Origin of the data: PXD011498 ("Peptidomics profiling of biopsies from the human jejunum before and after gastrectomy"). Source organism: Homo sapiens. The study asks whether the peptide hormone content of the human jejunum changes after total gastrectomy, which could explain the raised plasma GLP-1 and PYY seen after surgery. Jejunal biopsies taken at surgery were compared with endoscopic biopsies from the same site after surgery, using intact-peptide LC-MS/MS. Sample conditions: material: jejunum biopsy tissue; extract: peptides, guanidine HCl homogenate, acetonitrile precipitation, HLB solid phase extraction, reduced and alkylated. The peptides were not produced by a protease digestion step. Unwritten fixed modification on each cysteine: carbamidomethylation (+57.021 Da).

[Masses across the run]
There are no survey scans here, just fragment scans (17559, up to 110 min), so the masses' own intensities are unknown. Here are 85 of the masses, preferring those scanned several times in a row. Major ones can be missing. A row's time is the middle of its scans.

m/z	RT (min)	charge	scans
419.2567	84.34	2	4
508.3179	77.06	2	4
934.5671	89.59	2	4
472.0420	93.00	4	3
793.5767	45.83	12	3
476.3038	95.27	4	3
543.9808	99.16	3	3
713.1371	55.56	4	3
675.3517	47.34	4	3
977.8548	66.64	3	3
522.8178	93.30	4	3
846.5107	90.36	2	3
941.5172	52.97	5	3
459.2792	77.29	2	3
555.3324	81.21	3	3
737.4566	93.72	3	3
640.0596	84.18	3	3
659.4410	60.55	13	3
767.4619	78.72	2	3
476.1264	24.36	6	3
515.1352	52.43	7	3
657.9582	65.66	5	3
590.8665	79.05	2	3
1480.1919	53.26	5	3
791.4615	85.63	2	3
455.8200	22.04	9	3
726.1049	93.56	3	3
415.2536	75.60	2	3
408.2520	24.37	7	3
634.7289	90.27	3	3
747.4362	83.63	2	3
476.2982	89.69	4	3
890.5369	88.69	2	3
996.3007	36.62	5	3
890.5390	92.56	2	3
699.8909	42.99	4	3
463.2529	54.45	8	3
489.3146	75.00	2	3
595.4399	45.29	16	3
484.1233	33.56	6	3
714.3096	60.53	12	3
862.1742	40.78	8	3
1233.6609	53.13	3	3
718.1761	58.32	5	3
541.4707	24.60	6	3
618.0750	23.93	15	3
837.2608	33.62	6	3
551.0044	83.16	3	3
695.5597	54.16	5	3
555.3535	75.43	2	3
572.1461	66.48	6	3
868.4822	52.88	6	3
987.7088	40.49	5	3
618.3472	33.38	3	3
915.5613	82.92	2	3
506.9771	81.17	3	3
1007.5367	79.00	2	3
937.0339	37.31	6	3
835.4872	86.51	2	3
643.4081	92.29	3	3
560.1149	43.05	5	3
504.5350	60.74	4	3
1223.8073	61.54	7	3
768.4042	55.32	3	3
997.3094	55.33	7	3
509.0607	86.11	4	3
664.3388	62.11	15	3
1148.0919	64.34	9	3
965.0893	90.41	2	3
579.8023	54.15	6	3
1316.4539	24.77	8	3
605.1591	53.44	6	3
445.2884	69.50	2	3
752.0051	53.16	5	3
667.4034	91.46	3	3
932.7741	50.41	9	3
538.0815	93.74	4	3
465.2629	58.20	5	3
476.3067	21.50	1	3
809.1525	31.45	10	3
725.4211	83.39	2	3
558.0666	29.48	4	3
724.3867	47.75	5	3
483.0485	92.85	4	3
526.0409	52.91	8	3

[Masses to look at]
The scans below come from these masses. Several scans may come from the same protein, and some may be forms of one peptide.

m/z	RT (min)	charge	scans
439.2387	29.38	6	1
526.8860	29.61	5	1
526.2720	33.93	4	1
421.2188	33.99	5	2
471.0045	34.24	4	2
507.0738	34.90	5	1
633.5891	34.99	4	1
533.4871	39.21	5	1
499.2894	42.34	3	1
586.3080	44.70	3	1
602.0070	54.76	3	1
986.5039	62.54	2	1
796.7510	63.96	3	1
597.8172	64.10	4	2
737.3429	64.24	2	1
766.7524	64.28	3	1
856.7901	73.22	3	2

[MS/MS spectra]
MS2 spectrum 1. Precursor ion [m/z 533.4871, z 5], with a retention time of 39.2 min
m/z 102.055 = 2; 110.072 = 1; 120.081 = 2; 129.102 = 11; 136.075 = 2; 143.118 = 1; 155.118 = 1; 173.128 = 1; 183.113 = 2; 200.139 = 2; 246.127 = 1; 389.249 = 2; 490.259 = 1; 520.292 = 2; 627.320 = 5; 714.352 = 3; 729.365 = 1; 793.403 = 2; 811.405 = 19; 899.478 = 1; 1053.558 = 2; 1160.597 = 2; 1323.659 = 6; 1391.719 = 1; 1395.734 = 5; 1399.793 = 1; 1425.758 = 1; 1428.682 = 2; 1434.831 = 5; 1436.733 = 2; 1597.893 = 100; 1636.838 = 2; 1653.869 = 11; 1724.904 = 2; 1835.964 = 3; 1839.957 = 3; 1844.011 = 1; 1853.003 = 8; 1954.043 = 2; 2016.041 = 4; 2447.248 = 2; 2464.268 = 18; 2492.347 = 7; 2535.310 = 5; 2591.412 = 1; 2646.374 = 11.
Possible peptides:
1. KAPSGRMSIVKNLQNLDPSHRISD [0.90]
Matched peaks:
y7	811.41
y22	2464.27
b17	1853.00
y23	2535.31
y5	627.32
b17-NH3	1835.96
y6	714.35
y22-NH3	2447.25
b2	200.14
y14	1636.84
b2-NH3	183.11
immonium H	110.07
y4	490.26

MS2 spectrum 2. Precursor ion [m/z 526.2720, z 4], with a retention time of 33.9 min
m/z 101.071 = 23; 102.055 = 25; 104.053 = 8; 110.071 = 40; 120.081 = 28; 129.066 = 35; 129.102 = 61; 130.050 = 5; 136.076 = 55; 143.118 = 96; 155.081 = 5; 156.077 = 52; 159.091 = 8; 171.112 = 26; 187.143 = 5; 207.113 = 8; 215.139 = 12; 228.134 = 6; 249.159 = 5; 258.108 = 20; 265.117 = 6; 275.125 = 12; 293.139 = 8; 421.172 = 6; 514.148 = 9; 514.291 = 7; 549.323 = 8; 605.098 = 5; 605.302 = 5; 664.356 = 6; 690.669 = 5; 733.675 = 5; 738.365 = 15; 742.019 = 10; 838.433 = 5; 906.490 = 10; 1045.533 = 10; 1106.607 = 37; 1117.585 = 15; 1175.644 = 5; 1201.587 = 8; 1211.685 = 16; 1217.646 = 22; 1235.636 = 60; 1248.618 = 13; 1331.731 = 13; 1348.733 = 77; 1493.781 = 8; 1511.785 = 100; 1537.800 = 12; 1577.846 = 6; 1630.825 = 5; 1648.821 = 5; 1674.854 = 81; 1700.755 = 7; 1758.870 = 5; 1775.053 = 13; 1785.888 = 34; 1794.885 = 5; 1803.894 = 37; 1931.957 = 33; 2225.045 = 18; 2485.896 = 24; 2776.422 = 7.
Possible peptides:
1. AVGAEYYLESLNKDKKHH [0.99]
Matched peaks:
y12	1511.79
a2	143.12
y13	1674.85
y11	1348.73
y10	1235.64
immonium Y	136.08
y1	156.08
immonium H	110.07
y9	1106.61
y14	1803.89
internal-GA	129.07
y14-H2O	1785.89
y16	1931.96
b2	171.11
immonium E	102.06
internal-GA-CO	101.07
y10-H2O	1217.65
internal-GAE	258.11
y2-H2O	275.13
y7	906.49
y2	293.14
y12-H2O	1493.78
y4	549.32
b3	228.13
internal-GAEY	421.17
y5	664.36

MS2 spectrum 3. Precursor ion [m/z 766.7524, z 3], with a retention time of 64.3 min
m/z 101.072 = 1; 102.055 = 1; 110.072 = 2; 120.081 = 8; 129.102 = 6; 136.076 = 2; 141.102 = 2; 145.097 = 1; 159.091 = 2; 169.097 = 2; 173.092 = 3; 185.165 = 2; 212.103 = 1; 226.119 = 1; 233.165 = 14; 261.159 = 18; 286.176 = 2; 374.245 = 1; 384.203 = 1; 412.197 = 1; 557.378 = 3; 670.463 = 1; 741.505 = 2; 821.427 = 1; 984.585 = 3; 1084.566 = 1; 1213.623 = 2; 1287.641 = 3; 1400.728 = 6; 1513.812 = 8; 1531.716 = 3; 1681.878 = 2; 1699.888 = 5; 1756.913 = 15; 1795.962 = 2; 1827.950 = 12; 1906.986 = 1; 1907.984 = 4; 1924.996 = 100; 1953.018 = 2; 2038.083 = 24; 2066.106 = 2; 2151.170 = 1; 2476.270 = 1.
Possible peptides:
1. FLLPAGWILSHLETYRRPE [0.99]
Matched peaks:
y16	1925.00
y17	2038.08
b2	261.16
y14	1756.91
a2	233.17
y15	1827.95
immonium F	120.08
y12	1513.81
y11	1400.73
y13	1699.89
y16-NH3	1907.98
y10	1287.64
immonium W	159.09
immonium Y	136.08
immonium H	110.07
internal-PA-CO	141.10
internal-PA	169.10
y13-H2O	1681.88
b3	374.25
internal-PAG	226.12
b18	2151.17
immonium E	102.06
y16-H2O	1906.99
internal-PAGW	412.20
y6	821.43
Likely interfering peptide: TALWGKVNVDEVGGEALGRLLV, 3+, precursor 766.09. Ions: b2 173.09, b3 286.18, y5 557.38, y6 670.46, y10 984.59, b11 1213.62, b19 1953.02, b20 2066.11

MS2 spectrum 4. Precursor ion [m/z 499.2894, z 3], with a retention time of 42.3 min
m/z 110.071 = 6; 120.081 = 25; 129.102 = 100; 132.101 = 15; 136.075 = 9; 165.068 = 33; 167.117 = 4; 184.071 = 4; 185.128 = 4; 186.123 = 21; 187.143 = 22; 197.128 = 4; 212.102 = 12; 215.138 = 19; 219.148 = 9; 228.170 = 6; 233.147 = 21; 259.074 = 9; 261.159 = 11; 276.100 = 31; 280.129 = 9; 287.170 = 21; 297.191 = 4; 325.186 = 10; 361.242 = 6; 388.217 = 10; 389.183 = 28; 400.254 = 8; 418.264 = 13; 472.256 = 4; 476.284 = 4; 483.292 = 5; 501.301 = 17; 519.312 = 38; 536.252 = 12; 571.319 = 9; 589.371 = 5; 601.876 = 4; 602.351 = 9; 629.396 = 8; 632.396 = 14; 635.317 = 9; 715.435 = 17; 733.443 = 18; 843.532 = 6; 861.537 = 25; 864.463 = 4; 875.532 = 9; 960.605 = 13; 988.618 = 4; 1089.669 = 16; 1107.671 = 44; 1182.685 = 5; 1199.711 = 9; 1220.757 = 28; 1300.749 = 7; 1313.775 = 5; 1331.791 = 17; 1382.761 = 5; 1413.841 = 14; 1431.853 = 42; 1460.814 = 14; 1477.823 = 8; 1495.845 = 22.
Possible peptides:
1. M[+15.9949]QIFVKTLTGKTI [0.99]
Matched peaks:
y10	1107.67
y5	519.31
b2	276.10
b3	389.18
y11	1220.76
y8	861.54
immonium F	120.08
prec	1495.85
internal-GK	186.12
internal-TGK	287.17
y2	233.15
y2-H2O	215.14
y7	733.44
y12-NH3	1331.79
y7-H2O	715.44
y5-H2O	501.30
y10-H2O	1089.67
y1	132.10
y6	632.40
y9	960.61
y4	418.26
b4	536.25
b2-CH4SO	212.10
internal-IF	261.16
b3-CH4SO	325.19
internal-TGKT	388.22
b11-CH4SO	1199.71
b5	635.32
b2-NH3	259.07
b5-CH4SO	571.32
y4-H2O	400.25
b12-CH4SO	1300.75
y8-H2O	843.53
y3	361.24
internal-VK	228.17
internal-FVKT	476.28
b4-CH4SO	472.26
y11-H2O^2+	601.88
b7	864.46

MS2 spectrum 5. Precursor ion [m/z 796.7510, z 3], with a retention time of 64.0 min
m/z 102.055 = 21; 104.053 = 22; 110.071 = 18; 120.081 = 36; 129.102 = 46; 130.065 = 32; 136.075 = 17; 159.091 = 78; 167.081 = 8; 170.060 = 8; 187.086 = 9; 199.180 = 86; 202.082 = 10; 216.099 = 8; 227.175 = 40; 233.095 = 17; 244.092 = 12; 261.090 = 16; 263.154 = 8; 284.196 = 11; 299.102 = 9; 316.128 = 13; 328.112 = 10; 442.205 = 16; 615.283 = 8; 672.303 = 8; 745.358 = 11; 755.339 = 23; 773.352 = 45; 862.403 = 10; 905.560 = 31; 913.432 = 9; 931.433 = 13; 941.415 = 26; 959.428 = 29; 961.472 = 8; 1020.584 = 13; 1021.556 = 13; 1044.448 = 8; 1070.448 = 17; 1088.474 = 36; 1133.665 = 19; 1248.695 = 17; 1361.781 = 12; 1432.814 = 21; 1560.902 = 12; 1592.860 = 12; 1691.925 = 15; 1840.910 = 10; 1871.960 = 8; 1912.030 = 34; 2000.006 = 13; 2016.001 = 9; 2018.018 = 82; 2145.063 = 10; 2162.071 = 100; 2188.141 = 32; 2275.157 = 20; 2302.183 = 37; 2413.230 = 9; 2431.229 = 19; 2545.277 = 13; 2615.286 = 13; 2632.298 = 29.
Possible peptides:
1. ILGSPDDVLEFLKVYEKHSAQ [0.90]
Matched peaks:
y19	2162.07
a2	199.18
y17	2018.02
b2	227.18
immonium F	120.08
immonium E	102.06
y20	2275.16
immonium H	110.07
immonium Y	136.08
y4	442.21
y17-H2O	2000.01
b3	284.20
internal-PDD	328.11
y19-NH3	2145.06
y7	862.40
y8	961.47

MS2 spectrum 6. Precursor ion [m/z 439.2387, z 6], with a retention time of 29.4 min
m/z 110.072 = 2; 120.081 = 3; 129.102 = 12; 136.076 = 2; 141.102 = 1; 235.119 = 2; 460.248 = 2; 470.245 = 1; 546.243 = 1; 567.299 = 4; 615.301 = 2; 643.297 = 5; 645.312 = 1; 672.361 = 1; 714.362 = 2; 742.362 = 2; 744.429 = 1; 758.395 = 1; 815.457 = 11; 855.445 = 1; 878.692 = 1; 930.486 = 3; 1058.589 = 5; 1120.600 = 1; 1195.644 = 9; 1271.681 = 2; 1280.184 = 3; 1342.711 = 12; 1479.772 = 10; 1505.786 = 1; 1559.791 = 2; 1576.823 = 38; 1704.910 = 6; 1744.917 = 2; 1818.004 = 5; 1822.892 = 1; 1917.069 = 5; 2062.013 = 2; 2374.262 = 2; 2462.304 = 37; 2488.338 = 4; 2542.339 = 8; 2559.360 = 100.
Possible peptides:
1. APSRNGMVLKPHFHKDWQRRVA [0.99]
Matched peaks:
y21	2559.36
y12	1576.82
y20	2462.30
y10	1342.71
y6	815.46
y11	1479.77
y9	1195.64
y21-NH3	2542.34
y13	1704.91
y15	1917.07
y14	1818.00
y8	1058.59
internal-PSRNGM	643.30
y21^2+	1280.18
immonium F	120.08
y7	930.49
internal-PH	235.12
immonium H	110.07
y12-NH3	1559.79
a2	141.10

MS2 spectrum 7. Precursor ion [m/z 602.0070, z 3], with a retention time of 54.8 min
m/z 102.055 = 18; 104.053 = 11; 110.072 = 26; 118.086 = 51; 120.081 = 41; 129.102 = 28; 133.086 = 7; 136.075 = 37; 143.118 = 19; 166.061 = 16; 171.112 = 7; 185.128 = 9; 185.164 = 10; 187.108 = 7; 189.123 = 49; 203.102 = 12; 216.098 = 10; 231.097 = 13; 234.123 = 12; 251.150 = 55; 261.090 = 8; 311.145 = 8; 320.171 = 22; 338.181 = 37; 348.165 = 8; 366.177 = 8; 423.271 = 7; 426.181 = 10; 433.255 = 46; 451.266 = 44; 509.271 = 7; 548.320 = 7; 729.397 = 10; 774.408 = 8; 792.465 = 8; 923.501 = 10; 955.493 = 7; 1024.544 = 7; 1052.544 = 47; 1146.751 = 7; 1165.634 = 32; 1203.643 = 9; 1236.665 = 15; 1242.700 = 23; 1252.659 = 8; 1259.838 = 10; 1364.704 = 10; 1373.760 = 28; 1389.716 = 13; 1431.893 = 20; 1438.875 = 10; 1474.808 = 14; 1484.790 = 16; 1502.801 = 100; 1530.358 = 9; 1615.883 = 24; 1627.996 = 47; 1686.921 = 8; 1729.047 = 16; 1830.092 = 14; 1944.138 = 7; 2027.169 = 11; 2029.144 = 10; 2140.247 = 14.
Possible peptides:
1. IHSLPPEGKLGIMELAV [0.99]
Matched peaks:
b14	1502.80
b2	251.15
y1	118.09
y2	189.12
b4-H2O	433.26
b4	451.27
b3	338.18
b13	1373.76
immonium H	110.07
b15	1615.88
b3-H2O	320.17
immonium E	102.06
b14-H2O	1484.79
a14	1474.81
immonium M	104.05
internal-LA	185.13
b7	774.41
b16	1686.92
internal-ME	261.09
y2-H2O	171.11
b5	548.32
internal-PPEGK	509.27
a4	423.27

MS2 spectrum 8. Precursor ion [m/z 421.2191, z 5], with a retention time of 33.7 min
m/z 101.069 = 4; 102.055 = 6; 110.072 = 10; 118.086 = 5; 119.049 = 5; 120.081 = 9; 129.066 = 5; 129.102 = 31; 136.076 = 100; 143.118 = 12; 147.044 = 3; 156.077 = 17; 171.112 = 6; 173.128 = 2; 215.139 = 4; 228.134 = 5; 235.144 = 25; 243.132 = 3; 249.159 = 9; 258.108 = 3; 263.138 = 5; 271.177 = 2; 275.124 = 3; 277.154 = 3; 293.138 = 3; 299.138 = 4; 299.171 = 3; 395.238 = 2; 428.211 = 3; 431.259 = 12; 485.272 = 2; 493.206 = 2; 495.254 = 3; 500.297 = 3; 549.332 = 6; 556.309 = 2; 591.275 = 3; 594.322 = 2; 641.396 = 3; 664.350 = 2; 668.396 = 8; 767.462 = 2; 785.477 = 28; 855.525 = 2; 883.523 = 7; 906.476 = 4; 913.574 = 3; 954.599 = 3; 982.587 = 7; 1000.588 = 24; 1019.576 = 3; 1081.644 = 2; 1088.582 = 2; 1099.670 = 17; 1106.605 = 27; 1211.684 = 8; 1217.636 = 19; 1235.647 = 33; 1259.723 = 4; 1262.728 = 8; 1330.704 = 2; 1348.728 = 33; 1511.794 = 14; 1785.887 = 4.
The same neutral mass as scan 2, in a different charge state and at about the same time. Shared peaks include scan 2's y1, y2, y4, y5, y9, y10, y11 and y12.
Possible peptides:
1. AVGAEYYLESLNKDKKHH [0.99]
Matched peaks:
immonium Y	136.08
y11	1348.73
y10	1235.65
y9	1106.61
y10-H2O	1217.64
y1	156.08
y12	1511.79
a2	143.12
immonium H	110.07
internal-YL-CO	249.16
immonium E	102.06
b2	171.11
y4	549.33
internal-GA	129.07
b3	228.13
internal-LE-CO	215.14
internal-GA-CO	101.07
y14-H2O	1785.89
b4	299.17
y2-H2O	275.12
b5	428.21
y8	1019.58
internal-GAE	258.11
y2	293.14
internal-LE	243.13
internal-YL	277.15
b6	591.28
y5	664.35
y11-H2O	1330.70
y9-H2O	1088.58
a4	271.18

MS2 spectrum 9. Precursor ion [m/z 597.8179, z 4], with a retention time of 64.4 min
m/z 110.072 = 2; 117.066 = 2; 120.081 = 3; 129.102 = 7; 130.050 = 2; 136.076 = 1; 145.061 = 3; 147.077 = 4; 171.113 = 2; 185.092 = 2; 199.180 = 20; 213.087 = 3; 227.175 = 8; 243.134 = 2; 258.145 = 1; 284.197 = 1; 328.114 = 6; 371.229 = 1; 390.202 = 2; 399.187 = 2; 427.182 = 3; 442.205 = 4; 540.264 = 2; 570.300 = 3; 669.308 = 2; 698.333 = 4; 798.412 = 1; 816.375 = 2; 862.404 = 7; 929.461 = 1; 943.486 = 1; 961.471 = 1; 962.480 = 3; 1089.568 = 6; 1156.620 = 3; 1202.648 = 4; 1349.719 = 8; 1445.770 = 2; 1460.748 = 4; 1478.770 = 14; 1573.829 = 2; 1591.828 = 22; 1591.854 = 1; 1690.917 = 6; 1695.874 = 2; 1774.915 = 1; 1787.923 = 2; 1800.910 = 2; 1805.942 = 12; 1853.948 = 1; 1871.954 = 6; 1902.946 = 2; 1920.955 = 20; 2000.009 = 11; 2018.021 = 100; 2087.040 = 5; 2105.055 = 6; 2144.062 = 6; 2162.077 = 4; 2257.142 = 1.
The same neutral mass as scan 5, in a different charge state and at about the same time. Shared peaks include scan 5's b2, b3, y4, y7, y8, y17 and y19.
Possible peptides:
1. ILGSPDDVLEFLKVYEKHSAQ [0.99]
Matched peaks:
y17	2018.02
a2	199.18
y16	1920.96
y12	1478.77
y15	1805.94
y17-H2O	2000.01
y11	1349.72
b2	227.18
y7	862.40
y18	2105.06
y9	1089.57
y19-H2O	2144.06
y14	1690.92
internal-PDD	328.11
y18-H2O	2087.04
b7	698.33
y1	147.08
y4	442.21
y12-H2O	1460.75
y19	2162.08
y10	1202.65
internal-PD	213.09
immonium F	120.08
internal-PDDV	427.18
internal-GS	145.06
y5	570.30
y16-H2O	1902.95
internal-GS-CO	117.07
internal-LG	171.11
y13-H2O	1573.83
internal-PDDVL	540.26
y1-NH3	130.05
internal-SP	185.09
y15-H2O	1787.92
internal-PDDVLE	669.31
internal-LE	243.13
internal-LEF	390.20
immonium H	110.07
y20-H2O	2257.14
immonium Y	136.08
internal-EK	258.15
b3	284.20
y13	1591.85
b4	371.23
y8	961.47

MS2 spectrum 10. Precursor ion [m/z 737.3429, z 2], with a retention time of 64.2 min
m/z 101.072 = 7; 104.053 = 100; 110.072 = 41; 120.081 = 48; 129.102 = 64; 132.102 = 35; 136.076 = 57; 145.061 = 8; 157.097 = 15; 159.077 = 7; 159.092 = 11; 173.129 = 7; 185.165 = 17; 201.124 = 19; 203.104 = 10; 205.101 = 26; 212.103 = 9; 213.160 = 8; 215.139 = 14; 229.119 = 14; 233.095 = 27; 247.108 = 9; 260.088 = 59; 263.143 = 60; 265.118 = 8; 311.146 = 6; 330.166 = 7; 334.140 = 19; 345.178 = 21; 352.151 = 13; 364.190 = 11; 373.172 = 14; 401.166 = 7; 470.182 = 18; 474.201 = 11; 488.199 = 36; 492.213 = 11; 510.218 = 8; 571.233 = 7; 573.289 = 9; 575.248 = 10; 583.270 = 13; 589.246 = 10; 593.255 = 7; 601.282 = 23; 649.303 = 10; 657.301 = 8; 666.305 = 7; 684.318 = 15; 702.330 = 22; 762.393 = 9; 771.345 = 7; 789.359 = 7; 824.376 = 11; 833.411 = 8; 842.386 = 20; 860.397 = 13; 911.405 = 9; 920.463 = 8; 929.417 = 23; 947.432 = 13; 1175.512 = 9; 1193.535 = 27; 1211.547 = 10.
Possible peptides:
1. SGDIDLTSASYTMI [0.99]
Matched peaks:
immonium M	104.05
y2	263.14
b3	260.09
immonium Y	136.08
b5	488.20
y1	132.10
internal-TM	233.10
b12-H2O	1193.54
internal-TM-CO	205.10
b6	601.28
b10-H2O	929.42
b7	702.33
a4	345.18
b9-H2O	842.39
internal-DI-CO	201.12
internal-SYT-H2O	334.14
b7-H2O	684.32
internal-DI	229.12
b4	373.17
internal-LT	215.14
b10	947.43
b9	860.40
b6-H2O	583.27
internal-SYT	352.15
y3	364.19
b12	1211.55
internal-YT-H2O	247.11
a6	573.29
b2	145.06
internal-YT	265.12
b8-H2O	771.35
internal-SA	159.08
b8	789.36
internal-DLT	330.17
internal-GDID	401.17

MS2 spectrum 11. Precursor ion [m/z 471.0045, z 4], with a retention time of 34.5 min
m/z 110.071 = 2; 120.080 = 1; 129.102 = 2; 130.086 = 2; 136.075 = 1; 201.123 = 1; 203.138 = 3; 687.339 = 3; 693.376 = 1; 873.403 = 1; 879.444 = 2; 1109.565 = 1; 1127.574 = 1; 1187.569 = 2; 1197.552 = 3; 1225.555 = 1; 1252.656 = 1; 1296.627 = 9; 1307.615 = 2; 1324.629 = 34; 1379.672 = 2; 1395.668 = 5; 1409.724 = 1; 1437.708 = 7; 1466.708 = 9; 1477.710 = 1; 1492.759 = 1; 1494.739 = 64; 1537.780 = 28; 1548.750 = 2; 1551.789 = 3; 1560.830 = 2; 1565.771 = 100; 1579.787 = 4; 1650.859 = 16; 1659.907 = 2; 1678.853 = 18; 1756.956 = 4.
Possible peptides:
1. VSQRTDGESRAHLGALLA [0.90]
Matched peaks:
b15	1565.77
b14	1494.74
b12	1324.63
a15	1537.78
b16	1678.85
a16	1650.86
a12	1296.63
b13	1437.71
y2	203.14
b6	687.34
b15-NH3	1548.75
b11	1187.57
immonium H	110.07
b8	873.40
a13	1409.72
b14-NH3	1477.71

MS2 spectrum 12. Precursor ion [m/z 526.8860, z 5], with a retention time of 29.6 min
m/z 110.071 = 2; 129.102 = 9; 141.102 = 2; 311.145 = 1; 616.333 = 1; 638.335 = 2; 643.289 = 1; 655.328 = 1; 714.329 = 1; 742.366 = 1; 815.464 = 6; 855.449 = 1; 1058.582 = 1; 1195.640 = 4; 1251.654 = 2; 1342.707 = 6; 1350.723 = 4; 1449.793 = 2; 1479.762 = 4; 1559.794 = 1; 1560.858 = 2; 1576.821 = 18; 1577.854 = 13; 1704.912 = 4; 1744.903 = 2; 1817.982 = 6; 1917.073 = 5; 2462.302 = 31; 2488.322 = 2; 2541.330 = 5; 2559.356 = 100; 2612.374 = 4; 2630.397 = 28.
Same neutral mass as scan 6, at another charge and at about the same time. Shared peaks include scan 6's y10, y11, y12, y13, y14, y15, y20 and y21.
Possible peptides:
1. APSRNGMVLKPHFHKDWQRRVA [0.99]
Matched peaks:
y21	2559.36
y20	2462.30
prec	2630.40
y12	1576.82
y6	815.46
y14	1817.98
y10	1342.71
b21	2541.33
y15	1917.07
y13	1704.91
y9	1195.64
y11	1479.76
a2	141.10
immonium H	110.07
y8	1058.58
b7	714.33
y12-NH3	1559.79

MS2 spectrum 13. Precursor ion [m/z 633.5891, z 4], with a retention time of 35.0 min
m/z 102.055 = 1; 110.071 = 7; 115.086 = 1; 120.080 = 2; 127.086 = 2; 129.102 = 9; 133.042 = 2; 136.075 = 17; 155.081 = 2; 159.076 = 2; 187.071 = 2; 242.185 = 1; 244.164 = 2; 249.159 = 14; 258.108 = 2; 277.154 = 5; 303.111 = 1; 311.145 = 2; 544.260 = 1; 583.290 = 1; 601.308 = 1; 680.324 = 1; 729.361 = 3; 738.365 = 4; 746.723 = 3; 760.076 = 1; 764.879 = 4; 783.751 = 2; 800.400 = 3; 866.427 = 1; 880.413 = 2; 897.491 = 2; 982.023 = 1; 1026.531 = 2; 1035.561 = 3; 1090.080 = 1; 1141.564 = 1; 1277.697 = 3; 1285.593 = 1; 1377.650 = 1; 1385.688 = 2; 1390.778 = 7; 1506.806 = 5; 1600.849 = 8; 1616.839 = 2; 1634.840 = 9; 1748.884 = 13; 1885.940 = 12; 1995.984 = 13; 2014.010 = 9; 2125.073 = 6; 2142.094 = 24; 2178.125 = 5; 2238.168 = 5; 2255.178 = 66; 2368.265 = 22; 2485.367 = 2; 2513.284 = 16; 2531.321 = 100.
Possible peptides:
1. YLIKQHNEDILEYKRRNGLE [0.99]
Matched peaks:
prec	2531.32
y18	2255.18
y17	2142.09
y19	2368.27
immonium Y	136.08
a2	249.16
y14	1748.88
y16-H2O	1995.98
y15	1885.94
y16	2014.01
y13	1634.84
y11	1390.78
immonium H	110.07
y17-NH3	2125.07
y18-NH3	2238.17
b2	277.15
y10	1277.70
y8	1035.56
b7	897.49
y13-H2O	1616.84
b8	1026.53
y14-NH3^2+	866.43
immonium E	102.06
b9	1141.56
internal-IK	242.19

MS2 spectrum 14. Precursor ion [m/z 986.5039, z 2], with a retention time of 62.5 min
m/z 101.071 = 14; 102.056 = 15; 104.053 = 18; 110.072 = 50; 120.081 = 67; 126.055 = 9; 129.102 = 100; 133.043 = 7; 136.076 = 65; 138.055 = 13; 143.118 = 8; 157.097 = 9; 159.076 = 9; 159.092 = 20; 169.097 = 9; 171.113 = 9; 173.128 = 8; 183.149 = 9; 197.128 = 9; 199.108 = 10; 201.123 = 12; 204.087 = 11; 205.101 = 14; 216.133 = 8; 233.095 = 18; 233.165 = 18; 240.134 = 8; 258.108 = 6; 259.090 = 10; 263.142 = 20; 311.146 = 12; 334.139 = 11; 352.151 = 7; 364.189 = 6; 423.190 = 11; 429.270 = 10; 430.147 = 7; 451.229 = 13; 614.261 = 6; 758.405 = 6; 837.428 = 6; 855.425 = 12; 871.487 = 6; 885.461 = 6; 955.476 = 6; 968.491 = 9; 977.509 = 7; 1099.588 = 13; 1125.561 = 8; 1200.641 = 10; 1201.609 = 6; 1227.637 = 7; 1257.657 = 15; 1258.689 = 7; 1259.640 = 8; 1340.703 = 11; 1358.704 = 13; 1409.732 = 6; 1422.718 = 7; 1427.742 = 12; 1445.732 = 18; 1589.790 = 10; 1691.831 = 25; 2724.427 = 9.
Against scan 10, the neutral mass is about 498.32 Da heavier. The peaks in common include that scan's y2 and y3. Shifted by that mass: scan 10's b3 to 758.41 (b8 here), b4 to 871.49 (b9 here), b6 to 1099.59 (b11 here), b7 to 1200.64 (b12 here), b9 to 1358.70 (b14 here).
Possible peptides:
1. SKLGISGDIDLTSASYTMI [0.98]
Matched peaks:
immonium Y	136.08
b17-H2O	1691.83
y2	263.14
immonium M	104.05
b15	1445.73
b14	1358.70
b11	1099.59
b15-H2O	1427.74
b17^2+	855.43
internal-SYT-H2O	334.14
b14-H2O	1340.70
b2-NH3	199.11
b12	1200.64
b10-H2O	968.49
b2	216.13
internal-SYT	352.15
prec-H2O^2+	977.51
b8	758.41
b9	871.49
y3	364.19

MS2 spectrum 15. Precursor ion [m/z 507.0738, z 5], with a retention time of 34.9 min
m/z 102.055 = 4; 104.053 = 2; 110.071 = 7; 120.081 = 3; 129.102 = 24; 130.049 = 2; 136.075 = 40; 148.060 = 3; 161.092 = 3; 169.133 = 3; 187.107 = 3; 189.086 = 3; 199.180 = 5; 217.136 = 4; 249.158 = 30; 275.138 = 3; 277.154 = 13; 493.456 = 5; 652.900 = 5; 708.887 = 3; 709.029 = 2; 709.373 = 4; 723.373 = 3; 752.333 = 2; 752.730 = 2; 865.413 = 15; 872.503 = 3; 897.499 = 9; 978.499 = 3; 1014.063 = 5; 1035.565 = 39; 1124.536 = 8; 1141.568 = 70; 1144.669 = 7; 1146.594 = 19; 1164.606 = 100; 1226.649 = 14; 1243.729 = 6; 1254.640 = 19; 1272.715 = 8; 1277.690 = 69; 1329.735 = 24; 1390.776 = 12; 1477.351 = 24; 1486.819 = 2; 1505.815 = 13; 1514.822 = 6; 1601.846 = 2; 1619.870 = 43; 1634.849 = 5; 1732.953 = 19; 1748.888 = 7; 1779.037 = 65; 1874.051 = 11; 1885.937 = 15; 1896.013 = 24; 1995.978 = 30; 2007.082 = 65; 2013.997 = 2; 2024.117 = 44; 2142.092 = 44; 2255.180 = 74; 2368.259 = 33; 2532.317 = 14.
Same neutral mass as scan 13, in a different charge state and at about the same time. Shared peaks include that scan's y11, y13, y14, y15, y16, y17, y18 and y19.
Possible peptides:
1. YLIKQHNEDILEYKRRNGLE [0.99]
Matched peaks:
y9	1164.61
y18	2255.18
b9	1141.57
y10	1277.69
y17	2142.09
immonium Y	136.08
y8	1035.57
y19	2368.26
a2	249.16
y16-H2O	1995.98
y9-H2O	1146.59
b10	1254.64
y15	1885.94
a10	1226.65
y12	1505.82
b2	277.15
y11	1390.78
b7	897.50
b9-NH3	1124.54
y14	1748.89
immonium H	110.07
y13	1634.85
immonium E	102.06
y7	872.50
y1	148.06
y1-H2O	130.05
y16	2014.00

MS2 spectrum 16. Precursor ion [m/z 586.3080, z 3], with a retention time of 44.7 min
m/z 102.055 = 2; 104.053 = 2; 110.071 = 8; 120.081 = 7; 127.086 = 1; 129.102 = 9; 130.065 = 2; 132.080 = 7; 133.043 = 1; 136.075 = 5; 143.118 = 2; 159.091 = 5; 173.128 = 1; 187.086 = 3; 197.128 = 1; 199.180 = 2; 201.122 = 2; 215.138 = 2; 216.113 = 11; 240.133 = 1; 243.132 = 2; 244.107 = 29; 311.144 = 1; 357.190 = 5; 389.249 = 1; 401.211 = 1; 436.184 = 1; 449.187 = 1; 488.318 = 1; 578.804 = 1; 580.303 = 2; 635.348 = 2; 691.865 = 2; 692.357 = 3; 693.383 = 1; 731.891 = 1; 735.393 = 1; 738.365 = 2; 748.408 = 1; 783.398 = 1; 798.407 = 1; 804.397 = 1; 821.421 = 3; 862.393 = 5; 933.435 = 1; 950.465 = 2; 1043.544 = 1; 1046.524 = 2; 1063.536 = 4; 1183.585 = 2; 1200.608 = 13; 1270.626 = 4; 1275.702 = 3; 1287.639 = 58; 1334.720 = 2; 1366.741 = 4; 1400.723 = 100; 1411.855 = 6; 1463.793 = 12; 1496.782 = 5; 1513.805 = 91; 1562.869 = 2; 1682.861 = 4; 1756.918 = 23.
Relative to scan 3, this peptide measures about 541.33 Da lighter. The peaks in common include scan 3's y6, y10, y11 and y12.
Possible peptides:
1. GWILSHLETYRRPE [0.99]
Matched peaks:
y11	1400.72
y12	1513.81
y10	1287.64
b2	244.11
b10	1200.61
a2	216.11
immonium H	110.07
y12-NH3	1496.78
immonium W	159.09
b3	357.19
immonium Y	136.08
y13-NH3	1682.86
y11-NH3^2+	692.36
y6	821.42
internal-LS	201.12
y11-H2O^2+	691.87
immonium E	102.06
y9-NH3	1183.59
y8-NH3	1046.52
prec-H2O^3+	580.30
y7	950.47
internal-LE	243.13
internal-LE-CO	215.14
y7-NH3	933.44
y6-NH3	804.40
internal-LS-CO	173.13
y3	401.21

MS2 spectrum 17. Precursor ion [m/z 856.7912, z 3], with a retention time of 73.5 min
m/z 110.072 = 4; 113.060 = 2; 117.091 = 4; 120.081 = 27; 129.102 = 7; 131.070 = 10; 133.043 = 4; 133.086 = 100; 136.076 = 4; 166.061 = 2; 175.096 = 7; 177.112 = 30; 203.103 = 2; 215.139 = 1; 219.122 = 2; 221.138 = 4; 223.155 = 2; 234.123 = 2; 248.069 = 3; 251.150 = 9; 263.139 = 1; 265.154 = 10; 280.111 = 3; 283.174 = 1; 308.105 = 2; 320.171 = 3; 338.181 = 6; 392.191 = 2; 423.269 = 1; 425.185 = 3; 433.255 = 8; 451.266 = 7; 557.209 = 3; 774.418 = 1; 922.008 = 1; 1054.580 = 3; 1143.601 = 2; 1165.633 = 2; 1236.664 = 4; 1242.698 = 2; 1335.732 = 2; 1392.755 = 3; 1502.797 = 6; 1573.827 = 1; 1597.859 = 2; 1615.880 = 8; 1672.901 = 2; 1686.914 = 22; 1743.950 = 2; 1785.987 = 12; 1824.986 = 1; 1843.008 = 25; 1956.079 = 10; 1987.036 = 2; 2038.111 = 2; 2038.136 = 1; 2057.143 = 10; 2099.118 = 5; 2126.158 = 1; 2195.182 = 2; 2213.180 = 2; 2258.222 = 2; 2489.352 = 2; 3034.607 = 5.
Relative to scan 7, the neutral mass is about 764.35 Da heavier. The peaks in common include that scan's b2, b3, b4, b7, b14, b15 and b16.
Possible peptides:
1. IHSLPPEGKLGIMELAVGLTSCFV [0.99]
Matched peaks:
immonium F	120.08
b18	1843.01
b16	1686.91
b17	1785.99
y2	265.15
b19	1956.08
b20	2057.14
b2	251.15
b15	1615.88
b4-H2O	433.26
b4	451.27
b3	338.18
b14	1502.80
immonium C(cam)	133.04
immonium H	110.07
b3-H2O	320.17
internal-CF-CO	280.11
y3	425.19
internal-SC	248.07
y21-H2O	2213.18
internal-CF	308.11
b22-H2O^2+	1143.60
a2	223.16
b15-H2O	1597.86
internal-LT	215.14
b7	774.42
b21-H2O	2126.16
a4	423.27
b18-H2O	1824.99
b18^2+	922.01

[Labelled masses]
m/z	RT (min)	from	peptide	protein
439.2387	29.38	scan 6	APSRNGMVLKPHFHKDWQRRVA	RPL13
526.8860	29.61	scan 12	APSRNGMVLKPHFHKDWQRRVA	RPL13
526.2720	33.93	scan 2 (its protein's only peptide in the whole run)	AVGAEYYLESLNKDKKHH	NDUFB3 (rests on one peptide)
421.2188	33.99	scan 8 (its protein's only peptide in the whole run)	AVGAEYYLESLNKDKKHH	NDUFB3 (rests on one peptide)
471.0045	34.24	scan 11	VSQRTDGESRAHLGALLA	CCK
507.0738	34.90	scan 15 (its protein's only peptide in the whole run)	YLIKQHNEDILEYKRRNGLE	NDUFC1 (rests on one peptide)
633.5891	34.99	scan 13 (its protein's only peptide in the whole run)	YLIKQHNEDILEYKRRNGLE	NDUFC1 (rests on one peptide)
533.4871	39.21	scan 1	KAPSGRMSIVKNLQNLDPSHRISD	CCK
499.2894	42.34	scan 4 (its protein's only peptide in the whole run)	M[+15.9949]QIFVKTLTGKTI	UBA52 (or a close relative) (rests on one peptide)
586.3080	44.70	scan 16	GWILSHLETYRRPE	COX8A
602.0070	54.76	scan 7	IHSLPPEGKLGIMELAV	COX8A
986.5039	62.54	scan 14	SKLGISGDIDLTSASYTMI	LGALS3
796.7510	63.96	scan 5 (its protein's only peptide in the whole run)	ILGSPDDVLEFLKVYEKHSAQ	FBP1 (rests on one peptide)
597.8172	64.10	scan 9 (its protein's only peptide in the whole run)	ILGSPDDVLEFLKVYEKHSAQ	FBP1 (rests on one peptide)
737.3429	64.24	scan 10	SGDIDLTSASYTMI	LGALS3
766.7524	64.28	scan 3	FLLPAGWILSHLETYRRPE	COX8A
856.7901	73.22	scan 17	IHSLPPEGKLGIMELAVGLTSCFV	COX8A

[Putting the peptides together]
- Scans 1 and 11: 2 peptides of Cholecystokinin (CCK, P06307). These scans cover residues 46-63 and 71-94 of its 115 residues.
- Scans 3, 7, 16 and 17: 4 peptides of Cytochrome c oxidase subunit 8A, mitochondrial (COX8A, P10176). These scans cover residues 26-49 and 51-69 of its 69 residues.
- Scans 10 and 14: 2 peptides of Galectin-3 (LGALS3, P17931). These scans cover residues 232-250 of its 250 residues.